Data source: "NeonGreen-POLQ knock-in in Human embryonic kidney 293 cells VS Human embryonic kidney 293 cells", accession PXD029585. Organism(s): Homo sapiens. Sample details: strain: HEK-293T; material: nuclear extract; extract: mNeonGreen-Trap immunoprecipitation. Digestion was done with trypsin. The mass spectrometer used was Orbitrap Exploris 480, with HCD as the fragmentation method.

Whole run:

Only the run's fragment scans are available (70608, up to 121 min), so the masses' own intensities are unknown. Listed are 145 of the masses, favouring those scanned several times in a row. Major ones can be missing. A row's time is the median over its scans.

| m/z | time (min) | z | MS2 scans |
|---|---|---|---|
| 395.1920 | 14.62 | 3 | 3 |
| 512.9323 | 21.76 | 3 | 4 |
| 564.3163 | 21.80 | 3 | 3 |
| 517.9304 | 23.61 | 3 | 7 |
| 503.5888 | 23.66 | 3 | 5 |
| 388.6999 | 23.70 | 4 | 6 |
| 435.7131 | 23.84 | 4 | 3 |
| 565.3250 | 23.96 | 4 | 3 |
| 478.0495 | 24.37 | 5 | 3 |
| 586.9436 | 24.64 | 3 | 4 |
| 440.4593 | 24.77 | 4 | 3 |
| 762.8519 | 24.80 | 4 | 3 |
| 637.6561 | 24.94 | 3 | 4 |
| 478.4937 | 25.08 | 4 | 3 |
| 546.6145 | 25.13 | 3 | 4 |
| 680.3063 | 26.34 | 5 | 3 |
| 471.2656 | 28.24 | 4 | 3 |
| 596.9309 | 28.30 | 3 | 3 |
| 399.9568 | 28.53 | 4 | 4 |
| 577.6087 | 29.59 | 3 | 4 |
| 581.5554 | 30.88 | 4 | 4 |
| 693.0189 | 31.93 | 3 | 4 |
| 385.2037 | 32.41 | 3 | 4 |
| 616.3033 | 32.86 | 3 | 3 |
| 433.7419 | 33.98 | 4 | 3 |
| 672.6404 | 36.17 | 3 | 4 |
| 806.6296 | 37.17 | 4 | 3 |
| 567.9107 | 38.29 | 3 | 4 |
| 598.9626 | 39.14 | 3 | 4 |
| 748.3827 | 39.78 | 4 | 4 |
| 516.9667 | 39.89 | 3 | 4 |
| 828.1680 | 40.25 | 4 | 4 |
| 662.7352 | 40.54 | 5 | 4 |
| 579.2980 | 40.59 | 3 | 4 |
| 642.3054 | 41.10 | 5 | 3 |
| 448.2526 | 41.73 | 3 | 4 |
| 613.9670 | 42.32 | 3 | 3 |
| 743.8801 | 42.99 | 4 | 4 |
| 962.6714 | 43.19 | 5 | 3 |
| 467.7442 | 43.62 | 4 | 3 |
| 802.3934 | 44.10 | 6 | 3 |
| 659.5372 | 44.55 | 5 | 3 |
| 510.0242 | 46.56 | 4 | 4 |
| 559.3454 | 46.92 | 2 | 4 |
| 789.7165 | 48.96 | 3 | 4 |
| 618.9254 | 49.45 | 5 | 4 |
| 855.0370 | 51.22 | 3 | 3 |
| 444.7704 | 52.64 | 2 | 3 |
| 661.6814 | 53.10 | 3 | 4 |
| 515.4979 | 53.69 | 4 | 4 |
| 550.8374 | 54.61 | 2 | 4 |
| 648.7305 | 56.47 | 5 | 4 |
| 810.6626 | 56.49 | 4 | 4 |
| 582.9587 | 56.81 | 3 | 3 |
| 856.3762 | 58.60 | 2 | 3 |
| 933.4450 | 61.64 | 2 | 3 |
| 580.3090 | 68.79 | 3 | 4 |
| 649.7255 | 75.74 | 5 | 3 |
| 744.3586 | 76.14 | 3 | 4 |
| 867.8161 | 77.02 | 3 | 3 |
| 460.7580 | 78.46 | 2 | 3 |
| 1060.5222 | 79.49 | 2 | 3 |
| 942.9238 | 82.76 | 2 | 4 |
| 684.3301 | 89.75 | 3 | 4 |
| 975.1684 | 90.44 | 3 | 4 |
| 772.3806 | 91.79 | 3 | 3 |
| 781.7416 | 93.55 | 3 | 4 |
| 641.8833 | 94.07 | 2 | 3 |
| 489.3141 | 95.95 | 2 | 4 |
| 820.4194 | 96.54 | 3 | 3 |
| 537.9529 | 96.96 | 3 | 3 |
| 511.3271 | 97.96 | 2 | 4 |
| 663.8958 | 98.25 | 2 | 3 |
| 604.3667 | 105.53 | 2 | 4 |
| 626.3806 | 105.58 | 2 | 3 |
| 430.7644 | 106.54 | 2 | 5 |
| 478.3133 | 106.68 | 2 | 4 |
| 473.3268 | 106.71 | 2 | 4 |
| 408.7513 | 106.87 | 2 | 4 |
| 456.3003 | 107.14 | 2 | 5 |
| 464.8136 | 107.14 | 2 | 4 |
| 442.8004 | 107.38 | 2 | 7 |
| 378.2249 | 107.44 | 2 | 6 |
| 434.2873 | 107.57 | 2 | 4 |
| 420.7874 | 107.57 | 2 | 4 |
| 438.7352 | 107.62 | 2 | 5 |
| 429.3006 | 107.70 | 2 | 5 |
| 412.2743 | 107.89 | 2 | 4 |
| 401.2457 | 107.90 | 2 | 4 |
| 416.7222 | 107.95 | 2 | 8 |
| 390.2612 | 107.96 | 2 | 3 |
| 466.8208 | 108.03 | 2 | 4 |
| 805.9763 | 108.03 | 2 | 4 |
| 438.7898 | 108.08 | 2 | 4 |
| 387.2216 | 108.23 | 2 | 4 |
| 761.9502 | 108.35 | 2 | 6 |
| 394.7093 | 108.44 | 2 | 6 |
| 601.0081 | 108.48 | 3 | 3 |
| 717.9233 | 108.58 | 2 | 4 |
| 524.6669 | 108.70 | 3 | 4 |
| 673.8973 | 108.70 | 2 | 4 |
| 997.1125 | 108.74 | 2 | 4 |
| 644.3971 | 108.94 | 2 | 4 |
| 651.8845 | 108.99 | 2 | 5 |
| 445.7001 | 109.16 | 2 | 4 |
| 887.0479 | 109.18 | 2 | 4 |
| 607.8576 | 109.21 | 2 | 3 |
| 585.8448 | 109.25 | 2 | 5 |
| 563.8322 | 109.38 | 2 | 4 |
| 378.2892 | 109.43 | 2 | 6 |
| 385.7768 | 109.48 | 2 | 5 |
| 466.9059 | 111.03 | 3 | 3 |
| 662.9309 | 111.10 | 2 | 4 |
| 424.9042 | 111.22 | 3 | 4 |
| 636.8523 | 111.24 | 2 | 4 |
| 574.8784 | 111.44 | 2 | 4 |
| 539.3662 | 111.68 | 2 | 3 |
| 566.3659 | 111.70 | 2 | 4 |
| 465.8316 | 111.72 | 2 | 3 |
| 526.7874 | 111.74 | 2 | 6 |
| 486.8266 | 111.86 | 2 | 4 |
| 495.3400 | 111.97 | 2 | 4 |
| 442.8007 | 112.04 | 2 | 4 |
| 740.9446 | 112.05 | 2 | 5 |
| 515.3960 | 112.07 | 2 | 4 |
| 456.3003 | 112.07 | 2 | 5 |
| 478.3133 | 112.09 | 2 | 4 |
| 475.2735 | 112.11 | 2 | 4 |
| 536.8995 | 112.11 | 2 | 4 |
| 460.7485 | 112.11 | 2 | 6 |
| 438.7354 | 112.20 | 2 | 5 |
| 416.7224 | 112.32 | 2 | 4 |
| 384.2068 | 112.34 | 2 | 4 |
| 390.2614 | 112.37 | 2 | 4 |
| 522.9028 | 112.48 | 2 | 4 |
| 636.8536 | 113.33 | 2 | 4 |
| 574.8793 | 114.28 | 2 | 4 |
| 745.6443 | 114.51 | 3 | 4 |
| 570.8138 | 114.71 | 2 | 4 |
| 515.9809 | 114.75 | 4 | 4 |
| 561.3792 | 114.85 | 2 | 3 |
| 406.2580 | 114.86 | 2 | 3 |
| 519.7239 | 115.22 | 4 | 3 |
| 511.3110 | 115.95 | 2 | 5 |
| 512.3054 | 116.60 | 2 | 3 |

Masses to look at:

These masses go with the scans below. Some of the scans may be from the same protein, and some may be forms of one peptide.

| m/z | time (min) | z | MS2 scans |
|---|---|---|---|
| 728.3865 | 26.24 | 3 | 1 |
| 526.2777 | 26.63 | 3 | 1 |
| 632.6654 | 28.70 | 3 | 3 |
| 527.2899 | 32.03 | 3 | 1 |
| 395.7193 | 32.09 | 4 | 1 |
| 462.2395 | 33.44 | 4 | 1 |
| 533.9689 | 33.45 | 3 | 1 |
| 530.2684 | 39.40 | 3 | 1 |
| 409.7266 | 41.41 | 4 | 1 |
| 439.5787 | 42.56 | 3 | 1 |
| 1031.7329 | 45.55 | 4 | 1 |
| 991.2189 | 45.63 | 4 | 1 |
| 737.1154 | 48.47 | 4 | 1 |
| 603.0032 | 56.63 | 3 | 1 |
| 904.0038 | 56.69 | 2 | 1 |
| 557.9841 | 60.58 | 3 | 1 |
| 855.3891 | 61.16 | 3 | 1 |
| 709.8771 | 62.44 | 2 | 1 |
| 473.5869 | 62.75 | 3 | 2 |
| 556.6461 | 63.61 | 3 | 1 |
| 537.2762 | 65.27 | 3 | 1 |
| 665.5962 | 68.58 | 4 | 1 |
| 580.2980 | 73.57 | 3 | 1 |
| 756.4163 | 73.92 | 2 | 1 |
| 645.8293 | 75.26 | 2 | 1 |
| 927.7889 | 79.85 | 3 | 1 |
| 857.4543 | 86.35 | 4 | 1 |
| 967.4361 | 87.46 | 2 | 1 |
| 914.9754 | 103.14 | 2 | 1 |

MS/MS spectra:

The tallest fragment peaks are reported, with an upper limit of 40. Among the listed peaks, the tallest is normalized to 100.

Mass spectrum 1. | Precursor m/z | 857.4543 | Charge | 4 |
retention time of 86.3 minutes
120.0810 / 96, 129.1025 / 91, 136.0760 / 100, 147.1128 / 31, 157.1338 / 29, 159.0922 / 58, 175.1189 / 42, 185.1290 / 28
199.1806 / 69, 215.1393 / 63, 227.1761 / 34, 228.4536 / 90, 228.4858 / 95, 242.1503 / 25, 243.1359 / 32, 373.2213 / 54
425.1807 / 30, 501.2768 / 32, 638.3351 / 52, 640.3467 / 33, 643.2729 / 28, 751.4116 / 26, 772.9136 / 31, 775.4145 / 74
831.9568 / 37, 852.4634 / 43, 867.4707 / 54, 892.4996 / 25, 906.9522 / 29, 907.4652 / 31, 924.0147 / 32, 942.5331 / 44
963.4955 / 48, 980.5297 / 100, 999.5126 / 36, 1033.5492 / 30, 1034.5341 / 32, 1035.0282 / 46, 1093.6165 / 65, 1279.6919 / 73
Peak identities:
136.08 → immonium Y
980.53 → y8
775.41 → y13 2+
1279.69 → y10
199.18 → a2
1093.62 → y9
215.14 → internal TL
159.09 → immonium W
867.47 → y15 2+
373.22 → y3
638.34 → y5
963.50 → y8-NH3
852.46 → y7
175.12 → y1
831.96 → y14 2+
227.18 → b2
640.35 → y10 2+
924.01 → y16 2+
501.28 → y4
157.13 → internal LA-CO
185.13 → internal LA
751.41 → y6
242.15 → internal LQ
Possible peptides:
1) ILKQPSTQSDTYSMLALGNVWLQTLHQPTR (confidence 0.90)

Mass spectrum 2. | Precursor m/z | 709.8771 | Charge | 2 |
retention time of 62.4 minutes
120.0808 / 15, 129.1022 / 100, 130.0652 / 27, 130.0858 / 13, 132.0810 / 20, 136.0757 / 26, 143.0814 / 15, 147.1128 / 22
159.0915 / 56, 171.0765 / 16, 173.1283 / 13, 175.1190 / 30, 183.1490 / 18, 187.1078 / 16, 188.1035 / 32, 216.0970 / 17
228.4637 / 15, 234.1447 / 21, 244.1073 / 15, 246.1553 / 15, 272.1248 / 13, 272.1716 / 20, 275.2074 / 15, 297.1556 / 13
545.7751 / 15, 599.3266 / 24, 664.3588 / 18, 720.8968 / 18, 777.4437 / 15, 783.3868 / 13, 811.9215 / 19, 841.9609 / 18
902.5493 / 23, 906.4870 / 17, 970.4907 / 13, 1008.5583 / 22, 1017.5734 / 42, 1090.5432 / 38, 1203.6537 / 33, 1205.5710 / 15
Peak identities:
129.10 → y1-H2O
159.09 → immonium W
1017.57 → y9
1203.65 → y10
188.10 → a2
902.55 → y8
147.11 → y1
216.10 → b2
275.21 → y2
130.09 → y1-NH3
Possible peptides:
1) NTWDCGLQILKK (confidence 0.90)

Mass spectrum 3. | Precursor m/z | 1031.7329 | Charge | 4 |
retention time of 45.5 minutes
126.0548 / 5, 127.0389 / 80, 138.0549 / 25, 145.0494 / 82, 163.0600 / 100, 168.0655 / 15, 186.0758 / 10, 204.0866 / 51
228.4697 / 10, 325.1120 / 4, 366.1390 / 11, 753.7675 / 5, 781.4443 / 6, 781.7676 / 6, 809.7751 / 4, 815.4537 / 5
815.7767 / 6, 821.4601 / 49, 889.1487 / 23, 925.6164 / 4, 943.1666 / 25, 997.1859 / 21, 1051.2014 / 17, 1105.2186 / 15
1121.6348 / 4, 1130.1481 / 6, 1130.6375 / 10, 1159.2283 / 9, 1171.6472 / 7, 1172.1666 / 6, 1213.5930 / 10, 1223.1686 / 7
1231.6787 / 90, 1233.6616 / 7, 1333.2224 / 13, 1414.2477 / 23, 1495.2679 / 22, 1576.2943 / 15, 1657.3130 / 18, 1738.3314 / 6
Peak identities: nothing assigned
Possible peptides: unassigned

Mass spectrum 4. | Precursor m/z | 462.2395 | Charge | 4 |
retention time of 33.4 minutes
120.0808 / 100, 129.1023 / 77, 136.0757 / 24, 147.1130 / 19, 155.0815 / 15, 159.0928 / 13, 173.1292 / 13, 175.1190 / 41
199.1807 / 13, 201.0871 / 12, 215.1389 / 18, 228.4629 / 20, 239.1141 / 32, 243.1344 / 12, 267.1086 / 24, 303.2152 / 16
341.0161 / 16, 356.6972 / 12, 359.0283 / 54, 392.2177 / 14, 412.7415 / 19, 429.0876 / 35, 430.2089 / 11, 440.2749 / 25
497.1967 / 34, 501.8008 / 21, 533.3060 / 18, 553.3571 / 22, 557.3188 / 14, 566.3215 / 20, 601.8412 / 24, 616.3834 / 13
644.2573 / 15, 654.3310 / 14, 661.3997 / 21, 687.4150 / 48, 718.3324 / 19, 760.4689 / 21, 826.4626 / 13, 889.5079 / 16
Peak identities:
120.08 → immonium F
129.10 → y1-H2O
497.20 → b4
239.11 → a2
267.11 → b2
601.84 → y10 2+
661.40 → y5
501.80 → y8 2+
760.47 → y6
566.32 → y9 2+
147.11 → y1
533.31 → y4
889.51 → y7
557.32 → y9-H2O 2+
Possible peptides:
1) HETEFAELEVKTREK (confidence 0.99)

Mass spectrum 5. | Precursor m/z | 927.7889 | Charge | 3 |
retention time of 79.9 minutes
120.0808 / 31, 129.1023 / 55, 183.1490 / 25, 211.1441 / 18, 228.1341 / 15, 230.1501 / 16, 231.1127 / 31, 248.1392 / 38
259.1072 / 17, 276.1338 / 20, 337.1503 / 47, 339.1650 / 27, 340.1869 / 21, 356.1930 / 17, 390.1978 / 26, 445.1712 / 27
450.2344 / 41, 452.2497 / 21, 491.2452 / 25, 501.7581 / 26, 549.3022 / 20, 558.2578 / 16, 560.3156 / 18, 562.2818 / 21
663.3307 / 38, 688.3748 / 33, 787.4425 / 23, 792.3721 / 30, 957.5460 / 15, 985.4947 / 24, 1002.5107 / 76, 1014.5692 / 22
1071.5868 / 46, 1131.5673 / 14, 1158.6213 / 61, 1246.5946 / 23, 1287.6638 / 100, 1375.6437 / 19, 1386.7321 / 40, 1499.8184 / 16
Peak identities:
248.14 → a2
663.33 → y6
120.08 → immonium F
792.37 → y7
445.17 → b4-NH3
390.20 → y3
491.25 → y4
985.49 → b9-NH3
562.28 → y5
340.19 → internal EPL
276.13 → b2
259.11 → b2-NH3
558.26 → b5-NH3
Possible peptides:
1) QFEGLADKLSFGLEDEPLETATKEN (confidence 0.90)

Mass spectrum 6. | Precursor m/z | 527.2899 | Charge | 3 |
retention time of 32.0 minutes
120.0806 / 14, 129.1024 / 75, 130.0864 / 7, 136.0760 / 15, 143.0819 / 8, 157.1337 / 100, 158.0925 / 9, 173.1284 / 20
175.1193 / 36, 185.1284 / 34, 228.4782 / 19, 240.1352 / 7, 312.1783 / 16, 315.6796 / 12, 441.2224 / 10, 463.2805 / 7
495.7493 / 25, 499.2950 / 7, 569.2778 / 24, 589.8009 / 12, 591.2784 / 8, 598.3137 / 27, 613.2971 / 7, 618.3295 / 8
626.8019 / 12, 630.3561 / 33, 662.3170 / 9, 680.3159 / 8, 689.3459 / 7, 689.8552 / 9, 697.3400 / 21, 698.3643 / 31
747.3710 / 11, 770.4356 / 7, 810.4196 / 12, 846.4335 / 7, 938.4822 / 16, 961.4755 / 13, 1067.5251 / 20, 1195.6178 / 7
Peak identities:
157.13 → a2
175.12 → y1
185.13 → b2
598.31 → y9 2+
569.28 → y4
697.34 → y5
1067.53 → y8
938.48 → y7
312.18 → y2
810.42 → y6
589.80 → y9-NH3 2+
441.22 → y3
158.09 → y1-NH3
689.86 → y11-NH3 2+
680.32 → y5-NH3
1195.62 → y9
770.44 → b7
Possible peptides:
1) ALSIKEQLQQEHR (confidence 0.99)

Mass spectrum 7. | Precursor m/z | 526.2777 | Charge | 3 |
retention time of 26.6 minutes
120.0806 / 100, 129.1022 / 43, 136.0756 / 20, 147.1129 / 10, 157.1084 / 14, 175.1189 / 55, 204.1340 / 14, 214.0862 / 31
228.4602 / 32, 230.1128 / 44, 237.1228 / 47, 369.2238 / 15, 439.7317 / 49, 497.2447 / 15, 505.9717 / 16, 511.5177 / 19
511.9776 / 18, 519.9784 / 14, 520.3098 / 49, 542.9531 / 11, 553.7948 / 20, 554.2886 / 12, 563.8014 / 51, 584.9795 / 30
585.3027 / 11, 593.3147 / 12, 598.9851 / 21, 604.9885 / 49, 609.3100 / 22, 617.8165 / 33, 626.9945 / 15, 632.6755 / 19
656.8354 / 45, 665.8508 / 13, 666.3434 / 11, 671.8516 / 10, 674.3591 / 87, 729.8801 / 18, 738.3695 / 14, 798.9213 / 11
Peak identities:
674.36 → y11 2+
175.12 → y1
439.73 → y7 2+
230.11 → b2
617.82 → y10 2+
609.31 → y10-NH3 2+
729.88 → y12-NH3 2+
369.22 → y3
497.24 → y8 2+
157.11 → y1-H2O
665.85 → y11-NH3 2+
593.31 → y5
Possible peptides:
1) TQLQLDERSHPPR (confidence 0.99)

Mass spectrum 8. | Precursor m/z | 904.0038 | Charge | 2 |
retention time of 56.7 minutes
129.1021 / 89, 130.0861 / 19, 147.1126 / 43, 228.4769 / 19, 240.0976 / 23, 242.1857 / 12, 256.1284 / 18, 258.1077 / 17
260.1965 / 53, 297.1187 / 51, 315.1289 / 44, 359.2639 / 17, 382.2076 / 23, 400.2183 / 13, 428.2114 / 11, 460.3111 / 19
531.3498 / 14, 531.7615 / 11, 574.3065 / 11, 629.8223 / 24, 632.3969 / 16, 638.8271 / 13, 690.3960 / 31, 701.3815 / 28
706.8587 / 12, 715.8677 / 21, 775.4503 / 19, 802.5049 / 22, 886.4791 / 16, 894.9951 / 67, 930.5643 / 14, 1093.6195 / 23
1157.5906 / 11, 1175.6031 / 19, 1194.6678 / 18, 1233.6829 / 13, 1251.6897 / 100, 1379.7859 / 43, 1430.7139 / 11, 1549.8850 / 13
Peak identities:
1251.69 → y12
129.10 → y1-H2O
895.00 → precursor-H2O 2+
260.20 → y2
297.12 → b3-H2O
315.13 → b3
1379.79 → y13
147.11 → y1
690.40 → y13 2+
629.82 → b12-H2O 2+
1093.62 → y10
240.10 → b2-H2O
802.50 → y8
715.87 → b14-H2O 2+
130.09 → y1-NH3
460.31 → y4
1175.60 → b11
775.45 → y15 2+
1194.67 → y11
258.11 → b2
359.26 → y3
632.40 → y6
531.35 → y5
930.56 → y9
638.83 → b12 2+
400.22 → a4
1549.89 → y15
1233.68 → y12-H2O
242.19 → y2-H2O
1430.71 → b14-H2O
428.21 → b4
531.76 → b10 2+
1157.59 → b11-H2O
Possible peptides:
1) EQGLKGTYQGLTATVLK (confidence 0.99)

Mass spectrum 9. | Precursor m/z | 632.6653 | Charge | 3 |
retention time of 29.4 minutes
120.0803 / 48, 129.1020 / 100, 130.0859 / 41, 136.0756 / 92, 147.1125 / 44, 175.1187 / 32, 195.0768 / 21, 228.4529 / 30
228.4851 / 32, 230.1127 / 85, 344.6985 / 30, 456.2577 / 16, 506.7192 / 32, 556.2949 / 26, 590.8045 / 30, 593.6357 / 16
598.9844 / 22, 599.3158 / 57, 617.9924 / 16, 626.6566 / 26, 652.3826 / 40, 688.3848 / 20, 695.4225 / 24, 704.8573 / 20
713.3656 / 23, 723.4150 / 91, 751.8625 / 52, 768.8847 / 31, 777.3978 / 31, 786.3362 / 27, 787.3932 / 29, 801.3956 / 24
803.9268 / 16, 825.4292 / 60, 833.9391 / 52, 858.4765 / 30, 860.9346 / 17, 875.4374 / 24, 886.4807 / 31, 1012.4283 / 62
Against scan 7, the neutral mass is about 319.16 Da heavier. Shared peaks include that scan's b2 and y1. Moved by the same mass, divided by the ion's charge: scan 7's y3 to 688.38 (y5 here), y7 2+ to 599.32 (y9 2+ here), y10 2+ to 777.40 (y12 2+ here), y11 2+ to 833.94 (y13 2+ here).
Peak identities:
136.08 → immonium Y
230.11 → b2
825.43 → y13-NH3 2+
599.32 → y9 2+
833.94 → y13 2+
175.12 → y1
777.40 → y12 2+
768.88 → y12-NH3 2+
590.80 → y9-NH3 2+
344.70 → y5 2+
626.66 → precursor-H2O 3+
556.29 → y13 3+
713.37 → y11 2+
598.98 → y14 3+
688.38 → y5
704.86 → y11-NH3 2+
Possible peptides:
1) TQLQLDERSHPPRYR (confidence 0.90)
Likely interfering peptide: RVEAPVAYPEGENSHDK/3 at m/z 633.31, with y1 147.11, b4 456.26, b7 723.42, y7 786.34, b8 886.48, y9 1012.43

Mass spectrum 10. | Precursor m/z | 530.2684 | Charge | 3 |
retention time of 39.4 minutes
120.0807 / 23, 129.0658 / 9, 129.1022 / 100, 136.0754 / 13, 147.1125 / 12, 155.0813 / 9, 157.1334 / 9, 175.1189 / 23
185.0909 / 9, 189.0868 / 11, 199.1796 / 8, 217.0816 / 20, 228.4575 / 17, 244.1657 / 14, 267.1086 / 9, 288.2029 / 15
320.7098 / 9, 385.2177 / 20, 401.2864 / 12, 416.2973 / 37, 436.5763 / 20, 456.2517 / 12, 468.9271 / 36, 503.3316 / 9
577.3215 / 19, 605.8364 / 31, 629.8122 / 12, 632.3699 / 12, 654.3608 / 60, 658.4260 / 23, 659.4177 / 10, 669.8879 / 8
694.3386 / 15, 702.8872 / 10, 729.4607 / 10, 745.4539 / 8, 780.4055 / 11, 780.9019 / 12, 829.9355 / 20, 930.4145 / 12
Against scan 4, the neutral mass is about 257.15 Da lighter. Recurring here: scan 4's b2. Shifted by that mass: that scan's y6 to 503.33 (y4 here), y7 to 632.37 (y5 here).
Peak identities:
175.12 → y1
120.08 → immonium F
632.37 → y5
503.33 → y4
267.11 → b2
745.45 → y6
Possible peptides:
1) HETEFAELEVKTR (confidence 0.90)

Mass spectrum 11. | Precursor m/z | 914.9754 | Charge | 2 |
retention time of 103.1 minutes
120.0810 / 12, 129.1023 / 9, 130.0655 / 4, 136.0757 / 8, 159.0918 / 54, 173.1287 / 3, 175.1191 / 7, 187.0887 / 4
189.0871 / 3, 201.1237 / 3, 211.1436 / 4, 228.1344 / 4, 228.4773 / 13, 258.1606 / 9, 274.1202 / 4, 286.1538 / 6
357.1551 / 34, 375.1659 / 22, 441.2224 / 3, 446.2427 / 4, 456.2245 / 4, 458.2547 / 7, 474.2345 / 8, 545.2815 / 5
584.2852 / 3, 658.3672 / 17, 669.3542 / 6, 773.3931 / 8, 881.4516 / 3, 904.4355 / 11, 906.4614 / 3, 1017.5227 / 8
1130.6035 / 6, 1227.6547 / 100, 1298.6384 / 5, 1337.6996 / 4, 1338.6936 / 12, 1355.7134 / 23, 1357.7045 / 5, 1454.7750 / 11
Peak identities:
1227.65 → y10
159.09 → immonium W
357.16 → b3-H2O
1355.71 → y11
375.17 → b3
658.37 → y5
1338.69 → y11-NH3
1454.78 → y12
904.44 → y7
258.16 → internal WV-CO
474.23 → b4
1017.52 → y8
773.39 → y6
175.12 → y1
458.25 → y3
1130.60 → y9
669.35 → y11-H2O 2+
286.15 → internal WV
545.28 → y4
274.12 → internal SW
1337.70 → y11-H2O
456.22 → b4-H2O
228.13 → internal VQ
446.24 → a4
211.14 → internal PL
201.12 → internal LS
906.46 → precursor-NH3 2+
441.22 → y3-NH3
173.13 → internal LS-CO
584.29 → b5-H2O
189.09 → b2
Possible peptides:
1) TSWVQPLLMDLSPWR (confidence 0.99)

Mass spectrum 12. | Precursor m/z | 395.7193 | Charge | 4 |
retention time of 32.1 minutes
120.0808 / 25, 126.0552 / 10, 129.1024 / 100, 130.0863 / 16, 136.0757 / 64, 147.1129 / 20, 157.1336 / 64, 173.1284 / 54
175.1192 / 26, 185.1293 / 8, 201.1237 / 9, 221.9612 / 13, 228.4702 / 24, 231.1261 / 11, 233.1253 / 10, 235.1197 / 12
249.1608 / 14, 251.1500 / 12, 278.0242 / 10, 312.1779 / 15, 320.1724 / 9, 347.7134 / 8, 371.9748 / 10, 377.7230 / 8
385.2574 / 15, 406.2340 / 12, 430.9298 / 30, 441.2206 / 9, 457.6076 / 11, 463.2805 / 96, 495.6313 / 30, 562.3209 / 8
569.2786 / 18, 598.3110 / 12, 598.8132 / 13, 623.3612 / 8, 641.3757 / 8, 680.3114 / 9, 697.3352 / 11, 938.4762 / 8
Same neutral mass as scan 6, in a different charge state and at about the same time. Recurring here: scan 6's b2, y1, y2, y3, y4, y5, y7 and y9 2+.
Peak identities:
157.13 → a2
175.12 → y1
569.28 → y4
312.18 → y2
598.81 → y9 2+ iso1
598.31 → y9 2+
697.34 → y5
441.22 → y3
680.31 → y5-NH3
938.48 → y7
185.13 → b2
Possible peptides:
1) ALSIKEQLQQEHR (confidence 0.99)

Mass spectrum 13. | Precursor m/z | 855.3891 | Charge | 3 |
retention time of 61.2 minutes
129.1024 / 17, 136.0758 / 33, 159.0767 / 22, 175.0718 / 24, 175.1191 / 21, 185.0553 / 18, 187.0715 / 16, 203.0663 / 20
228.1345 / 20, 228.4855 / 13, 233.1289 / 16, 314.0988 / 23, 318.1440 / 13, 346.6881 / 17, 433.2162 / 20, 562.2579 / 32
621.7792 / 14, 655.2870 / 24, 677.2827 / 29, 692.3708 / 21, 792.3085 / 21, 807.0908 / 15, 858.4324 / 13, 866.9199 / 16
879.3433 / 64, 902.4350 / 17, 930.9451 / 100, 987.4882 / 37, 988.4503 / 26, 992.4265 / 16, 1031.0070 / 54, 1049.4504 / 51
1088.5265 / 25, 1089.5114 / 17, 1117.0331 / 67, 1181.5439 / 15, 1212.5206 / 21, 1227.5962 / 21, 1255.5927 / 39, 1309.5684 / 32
Peak identities:
930.95 → y19 2+
1117.03 → y23 2+
879.34 → y9
1031.01 → y21 2+
1049.45 → y11
1255.59 → b13
987.49 → y20 2+
136.08 → immonium Y
562.26 → y6
1309.57 → y13
677.28 → y7
1088.53 → y22 2+
655.29 → y13 2+
175.07 → a2
314.10 → b3-H2O
159.08 → internal EG-CO
1212.52 → y12
792.31 → y8
175.12 → y1
1227.60 → a13
433.22 → y5
203.07 → b2
185.06 → b2-H2O
902.44 → y18 2+
187.07 → internal EG
866.92 → y17 2+
992.43 → y10
1181.54 → y24 2+
318.14 → internal PYG
Possible peptides:
1) DSEGDSLGARPGLPYGLSDDESGGGR (confidence 0.99)

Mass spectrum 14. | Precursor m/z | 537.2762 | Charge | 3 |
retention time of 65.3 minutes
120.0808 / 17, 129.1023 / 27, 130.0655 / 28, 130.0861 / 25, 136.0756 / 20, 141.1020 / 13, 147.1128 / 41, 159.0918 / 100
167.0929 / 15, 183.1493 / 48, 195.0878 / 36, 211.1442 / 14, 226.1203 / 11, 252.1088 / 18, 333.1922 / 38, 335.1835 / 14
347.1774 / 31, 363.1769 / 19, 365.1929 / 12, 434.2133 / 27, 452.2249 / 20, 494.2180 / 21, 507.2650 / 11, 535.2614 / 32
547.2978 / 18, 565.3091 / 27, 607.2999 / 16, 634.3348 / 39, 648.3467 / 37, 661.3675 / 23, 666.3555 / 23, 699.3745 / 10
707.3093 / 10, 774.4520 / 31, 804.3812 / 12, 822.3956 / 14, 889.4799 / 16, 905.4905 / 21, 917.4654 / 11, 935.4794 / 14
Peak identities:
159.09 → immonium W
147.11 → y1
535.26 → b4
774.45 → y7
434.21 → b3
129.10 → y1-H2O
130.09 → y1-NH3
136.08 → immonium Y
889.48 → y8
507.27 → a4
Possible peptides:
1) YRNTWDCGLQILK (confidence 0.90)
Likely interfering peptide: GHGLSITPLPAGHMIGGTIWK/4 at m/z 536.54, with b2 195.09, b3 252.11, y2 333.19, b4 365.19, b5 452.22, b6 565.31, y6 661.37, b7 666.36, y8 905.49

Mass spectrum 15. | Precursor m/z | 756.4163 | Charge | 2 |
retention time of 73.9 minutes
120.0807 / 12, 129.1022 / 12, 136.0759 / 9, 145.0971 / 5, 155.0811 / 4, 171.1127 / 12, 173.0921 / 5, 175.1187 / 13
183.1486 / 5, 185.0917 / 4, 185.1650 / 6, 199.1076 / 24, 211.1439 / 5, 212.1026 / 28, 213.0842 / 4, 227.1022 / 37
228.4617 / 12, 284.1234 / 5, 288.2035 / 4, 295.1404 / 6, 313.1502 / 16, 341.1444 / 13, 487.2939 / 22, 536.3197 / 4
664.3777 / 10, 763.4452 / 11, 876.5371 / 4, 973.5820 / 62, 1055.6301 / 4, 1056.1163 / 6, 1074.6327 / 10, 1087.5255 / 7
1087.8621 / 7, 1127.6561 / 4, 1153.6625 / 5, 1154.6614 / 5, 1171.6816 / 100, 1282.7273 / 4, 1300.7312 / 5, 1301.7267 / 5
Peak identities:
1171.68 → y10
973.58 → y8
227.10 → internal PE
212.10 → b3
199.11 → internal PT
487.29 → y8 2+
313.15 → a4
175.12 → y1
341.14 → b4
120.08 → immonium F
171.11 → internal PT-CO
763.45 → y6
664.38 → y5
1074.63 → y9
1154.66 → y10-NH3
1301.73 → y11 iso1
183.15 → internal PL-CO
284.12 → internal GPE
211.14 → internal PL
1300.73 → y11
1153.66 → y10-H2O
536.32 → y4
155.08 → internal GP
876.54 → y7
288.20 → y2
1282.73 → y11-H2O
Possible peptides:
1) GGPEPTPLVQTFLR (confidence 0.99)

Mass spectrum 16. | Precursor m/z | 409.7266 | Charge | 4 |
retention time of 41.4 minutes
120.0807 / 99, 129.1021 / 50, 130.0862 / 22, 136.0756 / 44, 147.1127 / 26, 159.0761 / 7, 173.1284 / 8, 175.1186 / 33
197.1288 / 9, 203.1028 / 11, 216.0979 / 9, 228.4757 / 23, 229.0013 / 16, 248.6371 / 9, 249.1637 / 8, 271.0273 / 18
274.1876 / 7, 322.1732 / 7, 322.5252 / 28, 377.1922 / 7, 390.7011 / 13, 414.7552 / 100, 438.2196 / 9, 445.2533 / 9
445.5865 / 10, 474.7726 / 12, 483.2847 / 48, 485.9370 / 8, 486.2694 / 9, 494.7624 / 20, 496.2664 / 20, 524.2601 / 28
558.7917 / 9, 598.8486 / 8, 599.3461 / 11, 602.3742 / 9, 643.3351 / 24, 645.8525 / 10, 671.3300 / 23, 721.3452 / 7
Peak identities:
414.76 → y7 2+
120.08 → immonium F
483.28 → y8 2+
136.08 → immonium Y
175.12 → y1
524.26 → b4
322.53 → y8 3+
643.34 → a5
671.33 → b5
496.27 → a4
474.77 → y8-NH3 2+
274.19 → y2
377.19 → b3
Possible peptides:
1) YRGFFHGVREIVR (confidence 0.99)

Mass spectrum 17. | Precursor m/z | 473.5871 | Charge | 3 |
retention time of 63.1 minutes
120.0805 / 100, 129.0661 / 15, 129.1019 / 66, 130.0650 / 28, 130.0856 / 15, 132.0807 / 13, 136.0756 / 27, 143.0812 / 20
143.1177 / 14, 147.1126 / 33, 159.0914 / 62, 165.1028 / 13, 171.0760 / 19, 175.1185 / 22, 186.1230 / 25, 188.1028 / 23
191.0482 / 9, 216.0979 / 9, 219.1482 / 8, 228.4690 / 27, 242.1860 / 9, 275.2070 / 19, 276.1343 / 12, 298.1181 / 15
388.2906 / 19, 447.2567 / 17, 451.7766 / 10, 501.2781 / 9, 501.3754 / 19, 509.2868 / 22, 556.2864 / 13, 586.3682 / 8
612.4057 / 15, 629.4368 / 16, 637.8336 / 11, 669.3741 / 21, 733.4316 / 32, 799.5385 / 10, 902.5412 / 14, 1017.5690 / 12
The same neutral mass as scan 2, at another charge. Recurring here: that scan's b2, y1, y2, y8 and y9.
Peak identities:
129.10 → y1-H2O
159.09 → immonium W
147.11 → y1
188.10 → a2
509.29 → y9 2+
275.21 → y2
501.38 → y4
388.29 → y3
629.44 → y5
130.09 → y1-NH3
612.41 → y5-NH3
902.54 → y8
1017.57 → y9
451.78 → y8 2+
799.54 → y7
216.10 → b2
Possible peptides:
1) NTWDCGLQILKK (confidence 0.99)

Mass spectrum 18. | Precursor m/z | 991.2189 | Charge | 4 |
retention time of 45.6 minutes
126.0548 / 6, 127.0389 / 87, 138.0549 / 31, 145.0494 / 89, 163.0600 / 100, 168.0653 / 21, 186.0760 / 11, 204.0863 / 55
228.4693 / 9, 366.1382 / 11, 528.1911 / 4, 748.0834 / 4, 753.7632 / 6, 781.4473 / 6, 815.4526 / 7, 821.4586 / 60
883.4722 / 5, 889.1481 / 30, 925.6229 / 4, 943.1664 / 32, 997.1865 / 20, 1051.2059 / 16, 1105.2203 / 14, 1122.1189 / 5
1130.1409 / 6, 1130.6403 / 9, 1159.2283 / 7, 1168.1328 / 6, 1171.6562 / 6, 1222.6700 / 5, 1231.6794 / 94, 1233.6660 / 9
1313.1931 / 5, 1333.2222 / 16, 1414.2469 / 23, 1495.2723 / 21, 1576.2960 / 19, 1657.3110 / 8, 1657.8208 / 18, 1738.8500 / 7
Peak identities: nothing assigned
Possible peptides: no reliable match

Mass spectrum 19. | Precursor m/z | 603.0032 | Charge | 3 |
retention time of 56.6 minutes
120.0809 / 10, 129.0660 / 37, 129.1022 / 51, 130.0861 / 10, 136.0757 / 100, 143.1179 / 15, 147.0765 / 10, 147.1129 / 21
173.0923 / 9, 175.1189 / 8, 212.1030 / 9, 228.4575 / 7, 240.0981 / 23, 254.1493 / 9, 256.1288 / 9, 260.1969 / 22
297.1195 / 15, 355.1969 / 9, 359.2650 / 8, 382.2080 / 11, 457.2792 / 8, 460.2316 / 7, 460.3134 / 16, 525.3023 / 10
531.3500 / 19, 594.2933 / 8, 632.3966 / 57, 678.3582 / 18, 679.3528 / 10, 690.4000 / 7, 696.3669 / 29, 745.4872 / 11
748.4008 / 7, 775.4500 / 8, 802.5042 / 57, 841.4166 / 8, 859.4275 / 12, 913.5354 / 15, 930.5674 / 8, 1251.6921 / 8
Same neutral mass as scan 8, in a different charge state and at about the same time. Recurring here: scan 8's y4, y5, y6, y8, y9, y12, y13 2+ and y15 2+.
Peak identities:
136.08 → immonium Y
632.40 → y6
802.50 → y8
129.10 → y1-H2O
696.37 → b7-H2O
240.10 → b2-H2O
260.20 → y2
147.11 → y1
531.35 → y5
460.31 → y4
913.54 → y9-NH3
297.12 → b3-H2O
859.43 → b8-H2O
745.49 → y7
130.09 → y1-NH3
173.09 → internal TA
359.27 → y3
775.45 → y15 2+
1251.69 → y12
930.57 → y9
690.40 → y13 2+
Possible peptides:
1) EQGLKGTYQGLTATVLK (confidence 0.99)

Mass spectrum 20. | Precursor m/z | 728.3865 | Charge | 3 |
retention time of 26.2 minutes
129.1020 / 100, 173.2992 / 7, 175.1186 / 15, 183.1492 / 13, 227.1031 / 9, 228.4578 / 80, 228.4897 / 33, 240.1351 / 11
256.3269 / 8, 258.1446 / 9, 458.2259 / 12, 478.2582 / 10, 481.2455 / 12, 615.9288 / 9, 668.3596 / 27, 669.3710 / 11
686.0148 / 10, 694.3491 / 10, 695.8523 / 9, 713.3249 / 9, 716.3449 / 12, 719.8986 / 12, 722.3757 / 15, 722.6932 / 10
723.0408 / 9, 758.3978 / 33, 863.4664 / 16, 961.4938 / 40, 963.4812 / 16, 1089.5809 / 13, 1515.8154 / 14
Peak identities:
129.10 → y1-H2O
961.49 → y8
758.40 → y13 2+
668.36 → b6
863.47 → y15 2+
722.38 → precursor-H2O 3+
1089.58 → y9
481.25 → y8 2+
458.23 → b4
240.14 → b2-H2O
478.26 → y4
258.14 → b2
Possible peptides:
1) KEAEPIPETVKPEEKETTK (confidence 0.90)

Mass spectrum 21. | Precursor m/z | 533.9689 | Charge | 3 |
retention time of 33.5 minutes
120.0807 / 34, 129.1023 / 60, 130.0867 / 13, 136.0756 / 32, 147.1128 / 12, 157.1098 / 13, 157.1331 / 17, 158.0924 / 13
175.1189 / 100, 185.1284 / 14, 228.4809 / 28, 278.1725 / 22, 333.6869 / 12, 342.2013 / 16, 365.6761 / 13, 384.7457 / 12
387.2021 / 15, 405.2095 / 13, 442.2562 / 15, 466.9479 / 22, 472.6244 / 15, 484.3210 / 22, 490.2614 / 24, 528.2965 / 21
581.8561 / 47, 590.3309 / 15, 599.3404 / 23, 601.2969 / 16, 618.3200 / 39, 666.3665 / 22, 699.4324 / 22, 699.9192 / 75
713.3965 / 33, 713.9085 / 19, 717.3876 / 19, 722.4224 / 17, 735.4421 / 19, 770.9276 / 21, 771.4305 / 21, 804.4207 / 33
Peak identities:
175.12 → y1
618.32 → y5
713.40 → b12 2+
804.42 → y7
490.26 → y4
599.34 → b10 2+
666.37 → b5-NH3
278.17 → b4 2+
528.30 → precursor-NH3 3+
717.39 → y6
601.30 → y5-NH3
342.20 → b5 2+
442.26 → b7 2+
590.33 → b10-H2O 2+
157.11 → b2 2+
158.09 → y1-NH3
333.69 → b5-NH3 2+
Possible peptides:
1) RRLEQLSVQSVER (confidence 0.99)

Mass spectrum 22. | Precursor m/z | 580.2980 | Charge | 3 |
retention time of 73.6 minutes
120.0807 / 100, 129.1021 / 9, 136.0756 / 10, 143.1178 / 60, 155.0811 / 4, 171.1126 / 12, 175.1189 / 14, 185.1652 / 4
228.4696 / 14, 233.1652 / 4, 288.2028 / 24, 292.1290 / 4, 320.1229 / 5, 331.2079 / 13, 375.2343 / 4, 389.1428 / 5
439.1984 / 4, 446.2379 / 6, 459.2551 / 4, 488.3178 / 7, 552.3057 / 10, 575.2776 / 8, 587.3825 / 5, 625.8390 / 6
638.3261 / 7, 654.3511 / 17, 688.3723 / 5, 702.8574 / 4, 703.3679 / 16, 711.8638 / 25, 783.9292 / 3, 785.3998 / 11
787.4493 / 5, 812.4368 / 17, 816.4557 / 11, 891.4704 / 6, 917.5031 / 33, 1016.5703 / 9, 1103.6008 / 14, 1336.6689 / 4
Peak identities:
120.08 → immonium F
175.12 → y1
136.08 → immonium Y
638.33 → y5
446.24 → y8 2+
891.47 → y8
Possible peptides:
1) TGELGYLNPGVFTQSR (confidence 0.60)
2) something else (confidence 0.40)

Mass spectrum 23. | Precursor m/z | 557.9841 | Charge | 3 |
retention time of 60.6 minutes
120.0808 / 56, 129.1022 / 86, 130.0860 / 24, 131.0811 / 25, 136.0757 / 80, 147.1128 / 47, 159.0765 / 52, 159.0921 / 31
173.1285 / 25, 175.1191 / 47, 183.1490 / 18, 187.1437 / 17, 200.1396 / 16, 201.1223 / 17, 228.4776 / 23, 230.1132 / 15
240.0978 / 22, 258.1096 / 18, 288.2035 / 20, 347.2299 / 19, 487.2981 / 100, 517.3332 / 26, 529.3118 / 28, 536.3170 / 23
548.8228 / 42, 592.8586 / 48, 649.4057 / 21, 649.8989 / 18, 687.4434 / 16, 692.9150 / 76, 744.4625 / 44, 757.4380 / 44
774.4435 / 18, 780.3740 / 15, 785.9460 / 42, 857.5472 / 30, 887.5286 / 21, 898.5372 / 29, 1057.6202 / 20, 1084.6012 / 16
Peak identities:
487.30 → y4
692.92 → y12 2+
159.08 → b2
592.86 → y10 2+
175.12 → y1
757.44 → y13 2+
785.95 → y14 2+
131.08 → a2
536.32 → y9 2+
649.41 → y11 2+
Possible peptides:
1) TGESILSLLRDPSKR (confidence 0.99)

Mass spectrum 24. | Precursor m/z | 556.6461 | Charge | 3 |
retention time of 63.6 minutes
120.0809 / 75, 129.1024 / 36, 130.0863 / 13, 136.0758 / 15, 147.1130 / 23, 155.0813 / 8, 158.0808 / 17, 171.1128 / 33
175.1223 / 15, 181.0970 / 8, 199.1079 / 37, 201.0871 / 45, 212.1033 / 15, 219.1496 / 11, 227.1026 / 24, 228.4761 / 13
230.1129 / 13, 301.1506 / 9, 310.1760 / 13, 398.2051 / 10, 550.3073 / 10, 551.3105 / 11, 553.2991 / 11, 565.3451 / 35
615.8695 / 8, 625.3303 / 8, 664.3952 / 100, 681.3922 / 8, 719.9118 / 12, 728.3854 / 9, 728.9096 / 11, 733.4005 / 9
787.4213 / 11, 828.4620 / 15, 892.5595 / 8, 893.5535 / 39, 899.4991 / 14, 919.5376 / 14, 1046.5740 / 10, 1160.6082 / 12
Compared with scan 15, this peptide measures about 156.10 Da heavier. Shared peaks include that scan's b3 and y1. Moved by the same mass, divided by the ion's charge: scan 15's y6 to 919.54 (y7 here), y8 2+ to 565.35 (y9 2+ here).
Peak identities:
664.40 → y11 2+
120.08 → immonium F
565.35 → y9 2+
175.12 → y1
212.10 → b3
919.54 → y7
719.91 → y12-H2O 2+
728.91 → y12 2+
615.87 → y10 2+
Possible peptides:
1) GGPEPTPLVQTFLRR (confidence 0.90)

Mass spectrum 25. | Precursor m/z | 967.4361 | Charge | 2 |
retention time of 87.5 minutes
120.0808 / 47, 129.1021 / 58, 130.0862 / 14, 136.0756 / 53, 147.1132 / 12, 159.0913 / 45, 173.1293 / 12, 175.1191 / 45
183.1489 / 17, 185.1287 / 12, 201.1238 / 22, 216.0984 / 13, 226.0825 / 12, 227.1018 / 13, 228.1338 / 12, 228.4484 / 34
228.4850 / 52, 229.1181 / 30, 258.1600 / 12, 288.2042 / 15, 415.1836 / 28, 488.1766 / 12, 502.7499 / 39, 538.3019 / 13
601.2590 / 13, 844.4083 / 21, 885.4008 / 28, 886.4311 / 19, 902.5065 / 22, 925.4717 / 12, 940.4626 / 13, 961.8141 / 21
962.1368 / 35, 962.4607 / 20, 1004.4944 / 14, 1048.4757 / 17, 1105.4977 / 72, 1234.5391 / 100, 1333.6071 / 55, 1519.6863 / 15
Peak identities:
1234.54 → y10
1105.50 → y9
1333.61 → y11
136.08 → immonium Y
159.09 → immonium W
175.12 → y1
229.12 → b2
415.18 → b4
201.12 → a2
1048.48 → y8
1519.69 → y12
538.30 → y4
601.26 → b5
488.18 → internal DADW
Possible peptides:
1) LDADWVEGYSMEYLSR (confidence 0.99)

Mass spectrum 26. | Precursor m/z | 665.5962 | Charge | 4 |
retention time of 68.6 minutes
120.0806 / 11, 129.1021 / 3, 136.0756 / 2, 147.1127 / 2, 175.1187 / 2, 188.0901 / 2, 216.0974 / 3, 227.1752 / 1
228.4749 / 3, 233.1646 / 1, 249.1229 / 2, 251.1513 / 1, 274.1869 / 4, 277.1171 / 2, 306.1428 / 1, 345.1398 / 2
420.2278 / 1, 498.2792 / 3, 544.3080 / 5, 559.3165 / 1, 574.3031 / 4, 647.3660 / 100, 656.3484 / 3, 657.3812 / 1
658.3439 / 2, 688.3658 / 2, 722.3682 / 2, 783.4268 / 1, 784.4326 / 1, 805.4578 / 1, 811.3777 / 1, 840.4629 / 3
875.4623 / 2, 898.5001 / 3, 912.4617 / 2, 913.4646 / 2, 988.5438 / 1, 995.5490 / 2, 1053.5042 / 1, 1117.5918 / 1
Peak identities:
120.08 → immonium F
574.30 → b10 2+
274.19 → y2
898.50 → y8
498.28 → y9 2+
175.12 → y1
995.55 → y9
688.37 → y6
658.34 → b12 2+
251.15 → b2
783.43 → y7-H2O
306.14 → internal AFS
559.32 → y5
Possible peptides:
1) HLFVHIGQTNPAFSDPPLEAVDVR (confidence 0.90)

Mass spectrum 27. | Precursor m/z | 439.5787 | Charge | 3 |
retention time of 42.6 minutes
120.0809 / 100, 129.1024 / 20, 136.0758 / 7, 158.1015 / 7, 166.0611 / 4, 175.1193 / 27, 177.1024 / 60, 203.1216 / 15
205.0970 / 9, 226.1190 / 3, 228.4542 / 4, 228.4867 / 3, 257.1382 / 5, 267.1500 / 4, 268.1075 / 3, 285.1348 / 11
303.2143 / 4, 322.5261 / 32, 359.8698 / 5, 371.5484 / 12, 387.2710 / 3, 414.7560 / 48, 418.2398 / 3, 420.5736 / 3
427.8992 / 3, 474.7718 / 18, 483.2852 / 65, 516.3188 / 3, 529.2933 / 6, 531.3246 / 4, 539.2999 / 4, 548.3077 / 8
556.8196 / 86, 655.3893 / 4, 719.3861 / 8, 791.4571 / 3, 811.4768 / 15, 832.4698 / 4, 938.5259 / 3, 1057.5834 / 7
Compared with scan 16, the neutral mass is about 319.16 Da lighter. Recurring here: scan 16's y1, y7 2+, y8 2+ and y8 3+. Moved by the same mass: that scan's b4 to 205.10 (b2 here).
Peak identities:
120.08 → immonium F
556.82 → y9 2+
483.29 → y8 2+
177.10 → a2
414.76 → y7 2+
322.53 → y8 3+
175.12 → y1
474.77 → y8-NH3 2+
811.48 → y7-NH3
371.55 → y9 3+
285.13 → internal FH
205.10 → b2
548.31 → y9-NH3 2+
257.14 → internal FH-CO
655.39 → y5-NH3
516.32 → y4
420.57 → y10 3+
387.27 → y3
Possible peptides:
1) GFFHGVREIVR (confidence 0.99)

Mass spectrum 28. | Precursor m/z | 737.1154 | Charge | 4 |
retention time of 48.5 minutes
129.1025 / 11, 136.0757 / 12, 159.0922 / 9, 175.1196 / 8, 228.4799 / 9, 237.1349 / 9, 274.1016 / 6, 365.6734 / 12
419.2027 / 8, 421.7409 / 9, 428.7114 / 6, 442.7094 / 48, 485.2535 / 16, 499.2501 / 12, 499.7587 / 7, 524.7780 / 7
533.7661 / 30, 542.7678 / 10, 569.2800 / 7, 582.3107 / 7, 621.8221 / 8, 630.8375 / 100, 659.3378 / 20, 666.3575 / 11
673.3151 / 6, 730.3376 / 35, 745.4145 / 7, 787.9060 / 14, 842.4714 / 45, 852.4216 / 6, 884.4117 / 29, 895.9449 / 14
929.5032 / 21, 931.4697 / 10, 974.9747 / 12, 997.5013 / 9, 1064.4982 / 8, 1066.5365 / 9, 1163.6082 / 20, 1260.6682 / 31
Peak identities:
630.84 → y12 2+
442.71 → b11 2+
842.47 → y8
730.34 → b9
1260.67 → y12
533.77 → b13-H2O 2+
884.41 → b11
929.50 → y9
1163.61 → y11
787.91 → y15 2+
895.94 → y17 2+
499.25 → b12 2+
974.97 → y19 2+
365.67 → b9 2+
666.36 → y13 2+
542.77 → b13 2+
931.47 → y18 2+
997.50 → b12
421.74 → y8 2+
159.09 → immonium W
237.13 → b2
419.20 → internal PPHS
175.12 → y1
524.78 → y10-H2O 2+
582.31 → y11 2+
745.41 → y7
569.28 → b14-H2O 2+
852.42 → y16 2+
673.32 → b8
274.10 → internal SEG
Possible peptides:
1) VHGHGGAGGPGLSASEGWAPPHSPPSVLSSR (confidence 0.99)

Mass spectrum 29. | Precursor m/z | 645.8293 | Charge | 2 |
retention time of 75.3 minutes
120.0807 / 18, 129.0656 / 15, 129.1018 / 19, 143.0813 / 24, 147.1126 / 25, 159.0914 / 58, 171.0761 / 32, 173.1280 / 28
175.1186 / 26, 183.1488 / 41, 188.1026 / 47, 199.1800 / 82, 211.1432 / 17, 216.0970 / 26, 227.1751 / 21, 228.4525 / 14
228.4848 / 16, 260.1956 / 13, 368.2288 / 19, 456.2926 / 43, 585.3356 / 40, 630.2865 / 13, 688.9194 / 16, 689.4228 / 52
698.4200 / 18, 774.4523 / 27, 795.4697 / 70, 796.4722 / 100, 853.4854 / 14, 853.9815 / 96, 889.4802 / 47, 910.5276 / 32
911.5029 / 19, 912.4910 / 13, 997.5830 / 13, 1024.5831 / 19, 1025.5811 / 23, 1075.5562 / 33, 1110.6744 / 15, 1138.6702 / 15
Relative to scan 17, the neutral mass is about 128.10 Da lighter. The peaks in common include scan 17's b2 and y1. Shifted by that mass: scan 17's y3 to 260.20 (y2 here), y8 to 774.45 (y7 here), y9 to 889.48 (y8 here).
Peak identities:
159.09 → immonium W
188.10 → a2
889.48 → y8
1075.56 → y9
774.45 → y7
216.10 → b2
147.11 → y1
129.10 → y1-H2O
260.20 → y2
Possible peptides:
1) NTWDCGLQILK (confidence 0.99)
Likely interfering peptide: LLDVDNRVVLPIEAPIR/3 at m/z 644.71, with y1 175.12, b2 227.18, y4 456.29, y5 585.34, y6 698.42, y7 795.47

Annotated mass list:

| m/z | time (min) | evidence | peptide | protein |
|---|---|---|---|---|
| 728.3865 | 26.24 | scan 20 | KEAEPIPETVKPEEKETTK | MED6 |
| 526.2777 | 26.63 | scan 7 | TQLQLDERSHPPR | SLC25A1 |
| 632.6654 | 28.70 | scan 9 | TQLQLDERSHPPRYR | SLC25A1 |
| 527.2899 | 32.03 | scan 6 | ALSIKEQLQQEHR | MXD4 |
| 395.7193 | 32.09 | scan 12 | ALSIKEQLQQEHR | MXD4 |
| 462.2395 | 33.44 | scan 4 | HETEFAELEVKTREK | YEATS4 |
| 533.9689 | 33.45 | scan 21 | RRLEQLSVQSVER | MXD4 |
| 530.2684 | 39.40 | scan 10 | HETEFAELEVKTR | YEATS4 |
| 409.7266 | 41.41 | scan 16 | YRGFFHGVREIVR | SLC25A1 |
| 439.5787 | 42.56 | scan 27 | GFFHGVREIVR | SLC25A1 |
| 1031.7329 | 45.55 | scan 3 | unknown | - |
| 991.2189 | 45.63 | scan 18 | unknown | - |
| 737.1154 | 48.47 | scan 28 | VHGHGGAGGPGLSASEGWAPPHSPPSVLSSR | ZNF513 |
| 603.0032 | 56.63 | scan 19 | EQGLKGTYQGLTATVLK | SLC25A1 |
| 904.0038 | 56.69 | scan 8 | EQGLKGTYQGLTATVLK | SLC25A1 |
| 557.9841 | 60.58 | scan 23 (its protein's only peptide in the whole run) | TGESILSLLRDPSKR | ALG3 (rests on one peptide) |
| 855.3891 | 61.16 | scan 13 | DSEGDSLGARPGLPYGLSDDESGGGR | ZNF513 |
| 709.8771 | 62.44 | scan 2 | NTWDCGLQILKK | SLC25A1 |
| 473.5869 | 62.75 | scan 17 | NTWDCGLQILKK | SLC25A1 |
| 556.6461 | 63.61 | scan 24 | GGPEPTPLVQTFLRR | GGCX |
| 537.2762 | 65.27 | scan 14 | YRNTWDCGLQILK | SLC25A1 |
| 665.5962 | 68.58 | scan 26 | HLFVHIGQTNPAFSDPPLEAVDVR | TEAD3 |
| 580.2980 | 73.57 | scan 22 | TGELGYLNPGVFTQSR (uncertain) | GGCX, if the peptide is right |
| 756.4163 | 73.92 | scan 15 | GGPEPTPLVQTFLR | GGCX |
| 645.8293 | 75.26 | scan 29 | NTWDCGLQILK | SLC25A1 |
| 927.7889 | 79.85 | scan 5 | QFEGLADKLSFGLEDEPLETATKEN | ERLIN2 |
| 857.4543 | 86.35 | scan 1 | ILKQPSTQSDTYSMLALGNVWLQTLHQPTR | CTR9 |
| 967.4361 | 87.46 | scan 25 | LDADWVEGYSMEYLSR | GGCX |
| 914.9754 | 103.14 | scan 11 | TSWVQPLLMDLSPWR | GGCX |

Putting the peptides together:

- Scans 2, 7, 8, 9, 14, 16, 17, 19, 27 and 29: 8 peptides of Tricarboxylate transport protein, mitochondrial (SLC25A1, P53007). These scans cover residues 51-65, 161-190 and 256-269 of its 311 residues.
- Scans 4 and 10: 2 peptides of YEATS domain-containing protein 4 (YEATS4, O95619). These scans cover residues 168-182 of its 227 residues.
- Scans 6, 12 and 21: 2 peptides of Max dimerization protein 4 (MXD4, Q14582). These scans cover residues 112-124 and 128-140 of its 209 residues.
- Scans 11, 15, 24 and 25: 4 peptides of Vitamin K-dependent gamma-carboxylase (GGCX, P38435). These scans cover residues 219-234, 499-513 and 648-662 of its 758 residues. Scan 22 may belong here too.
- Scans 13 and 28: 2 peptides of Zinc finger protein 513 (ZNF513, Q8N8E2). These scans cover residues 68-93 and 493-523 of its 541 residues.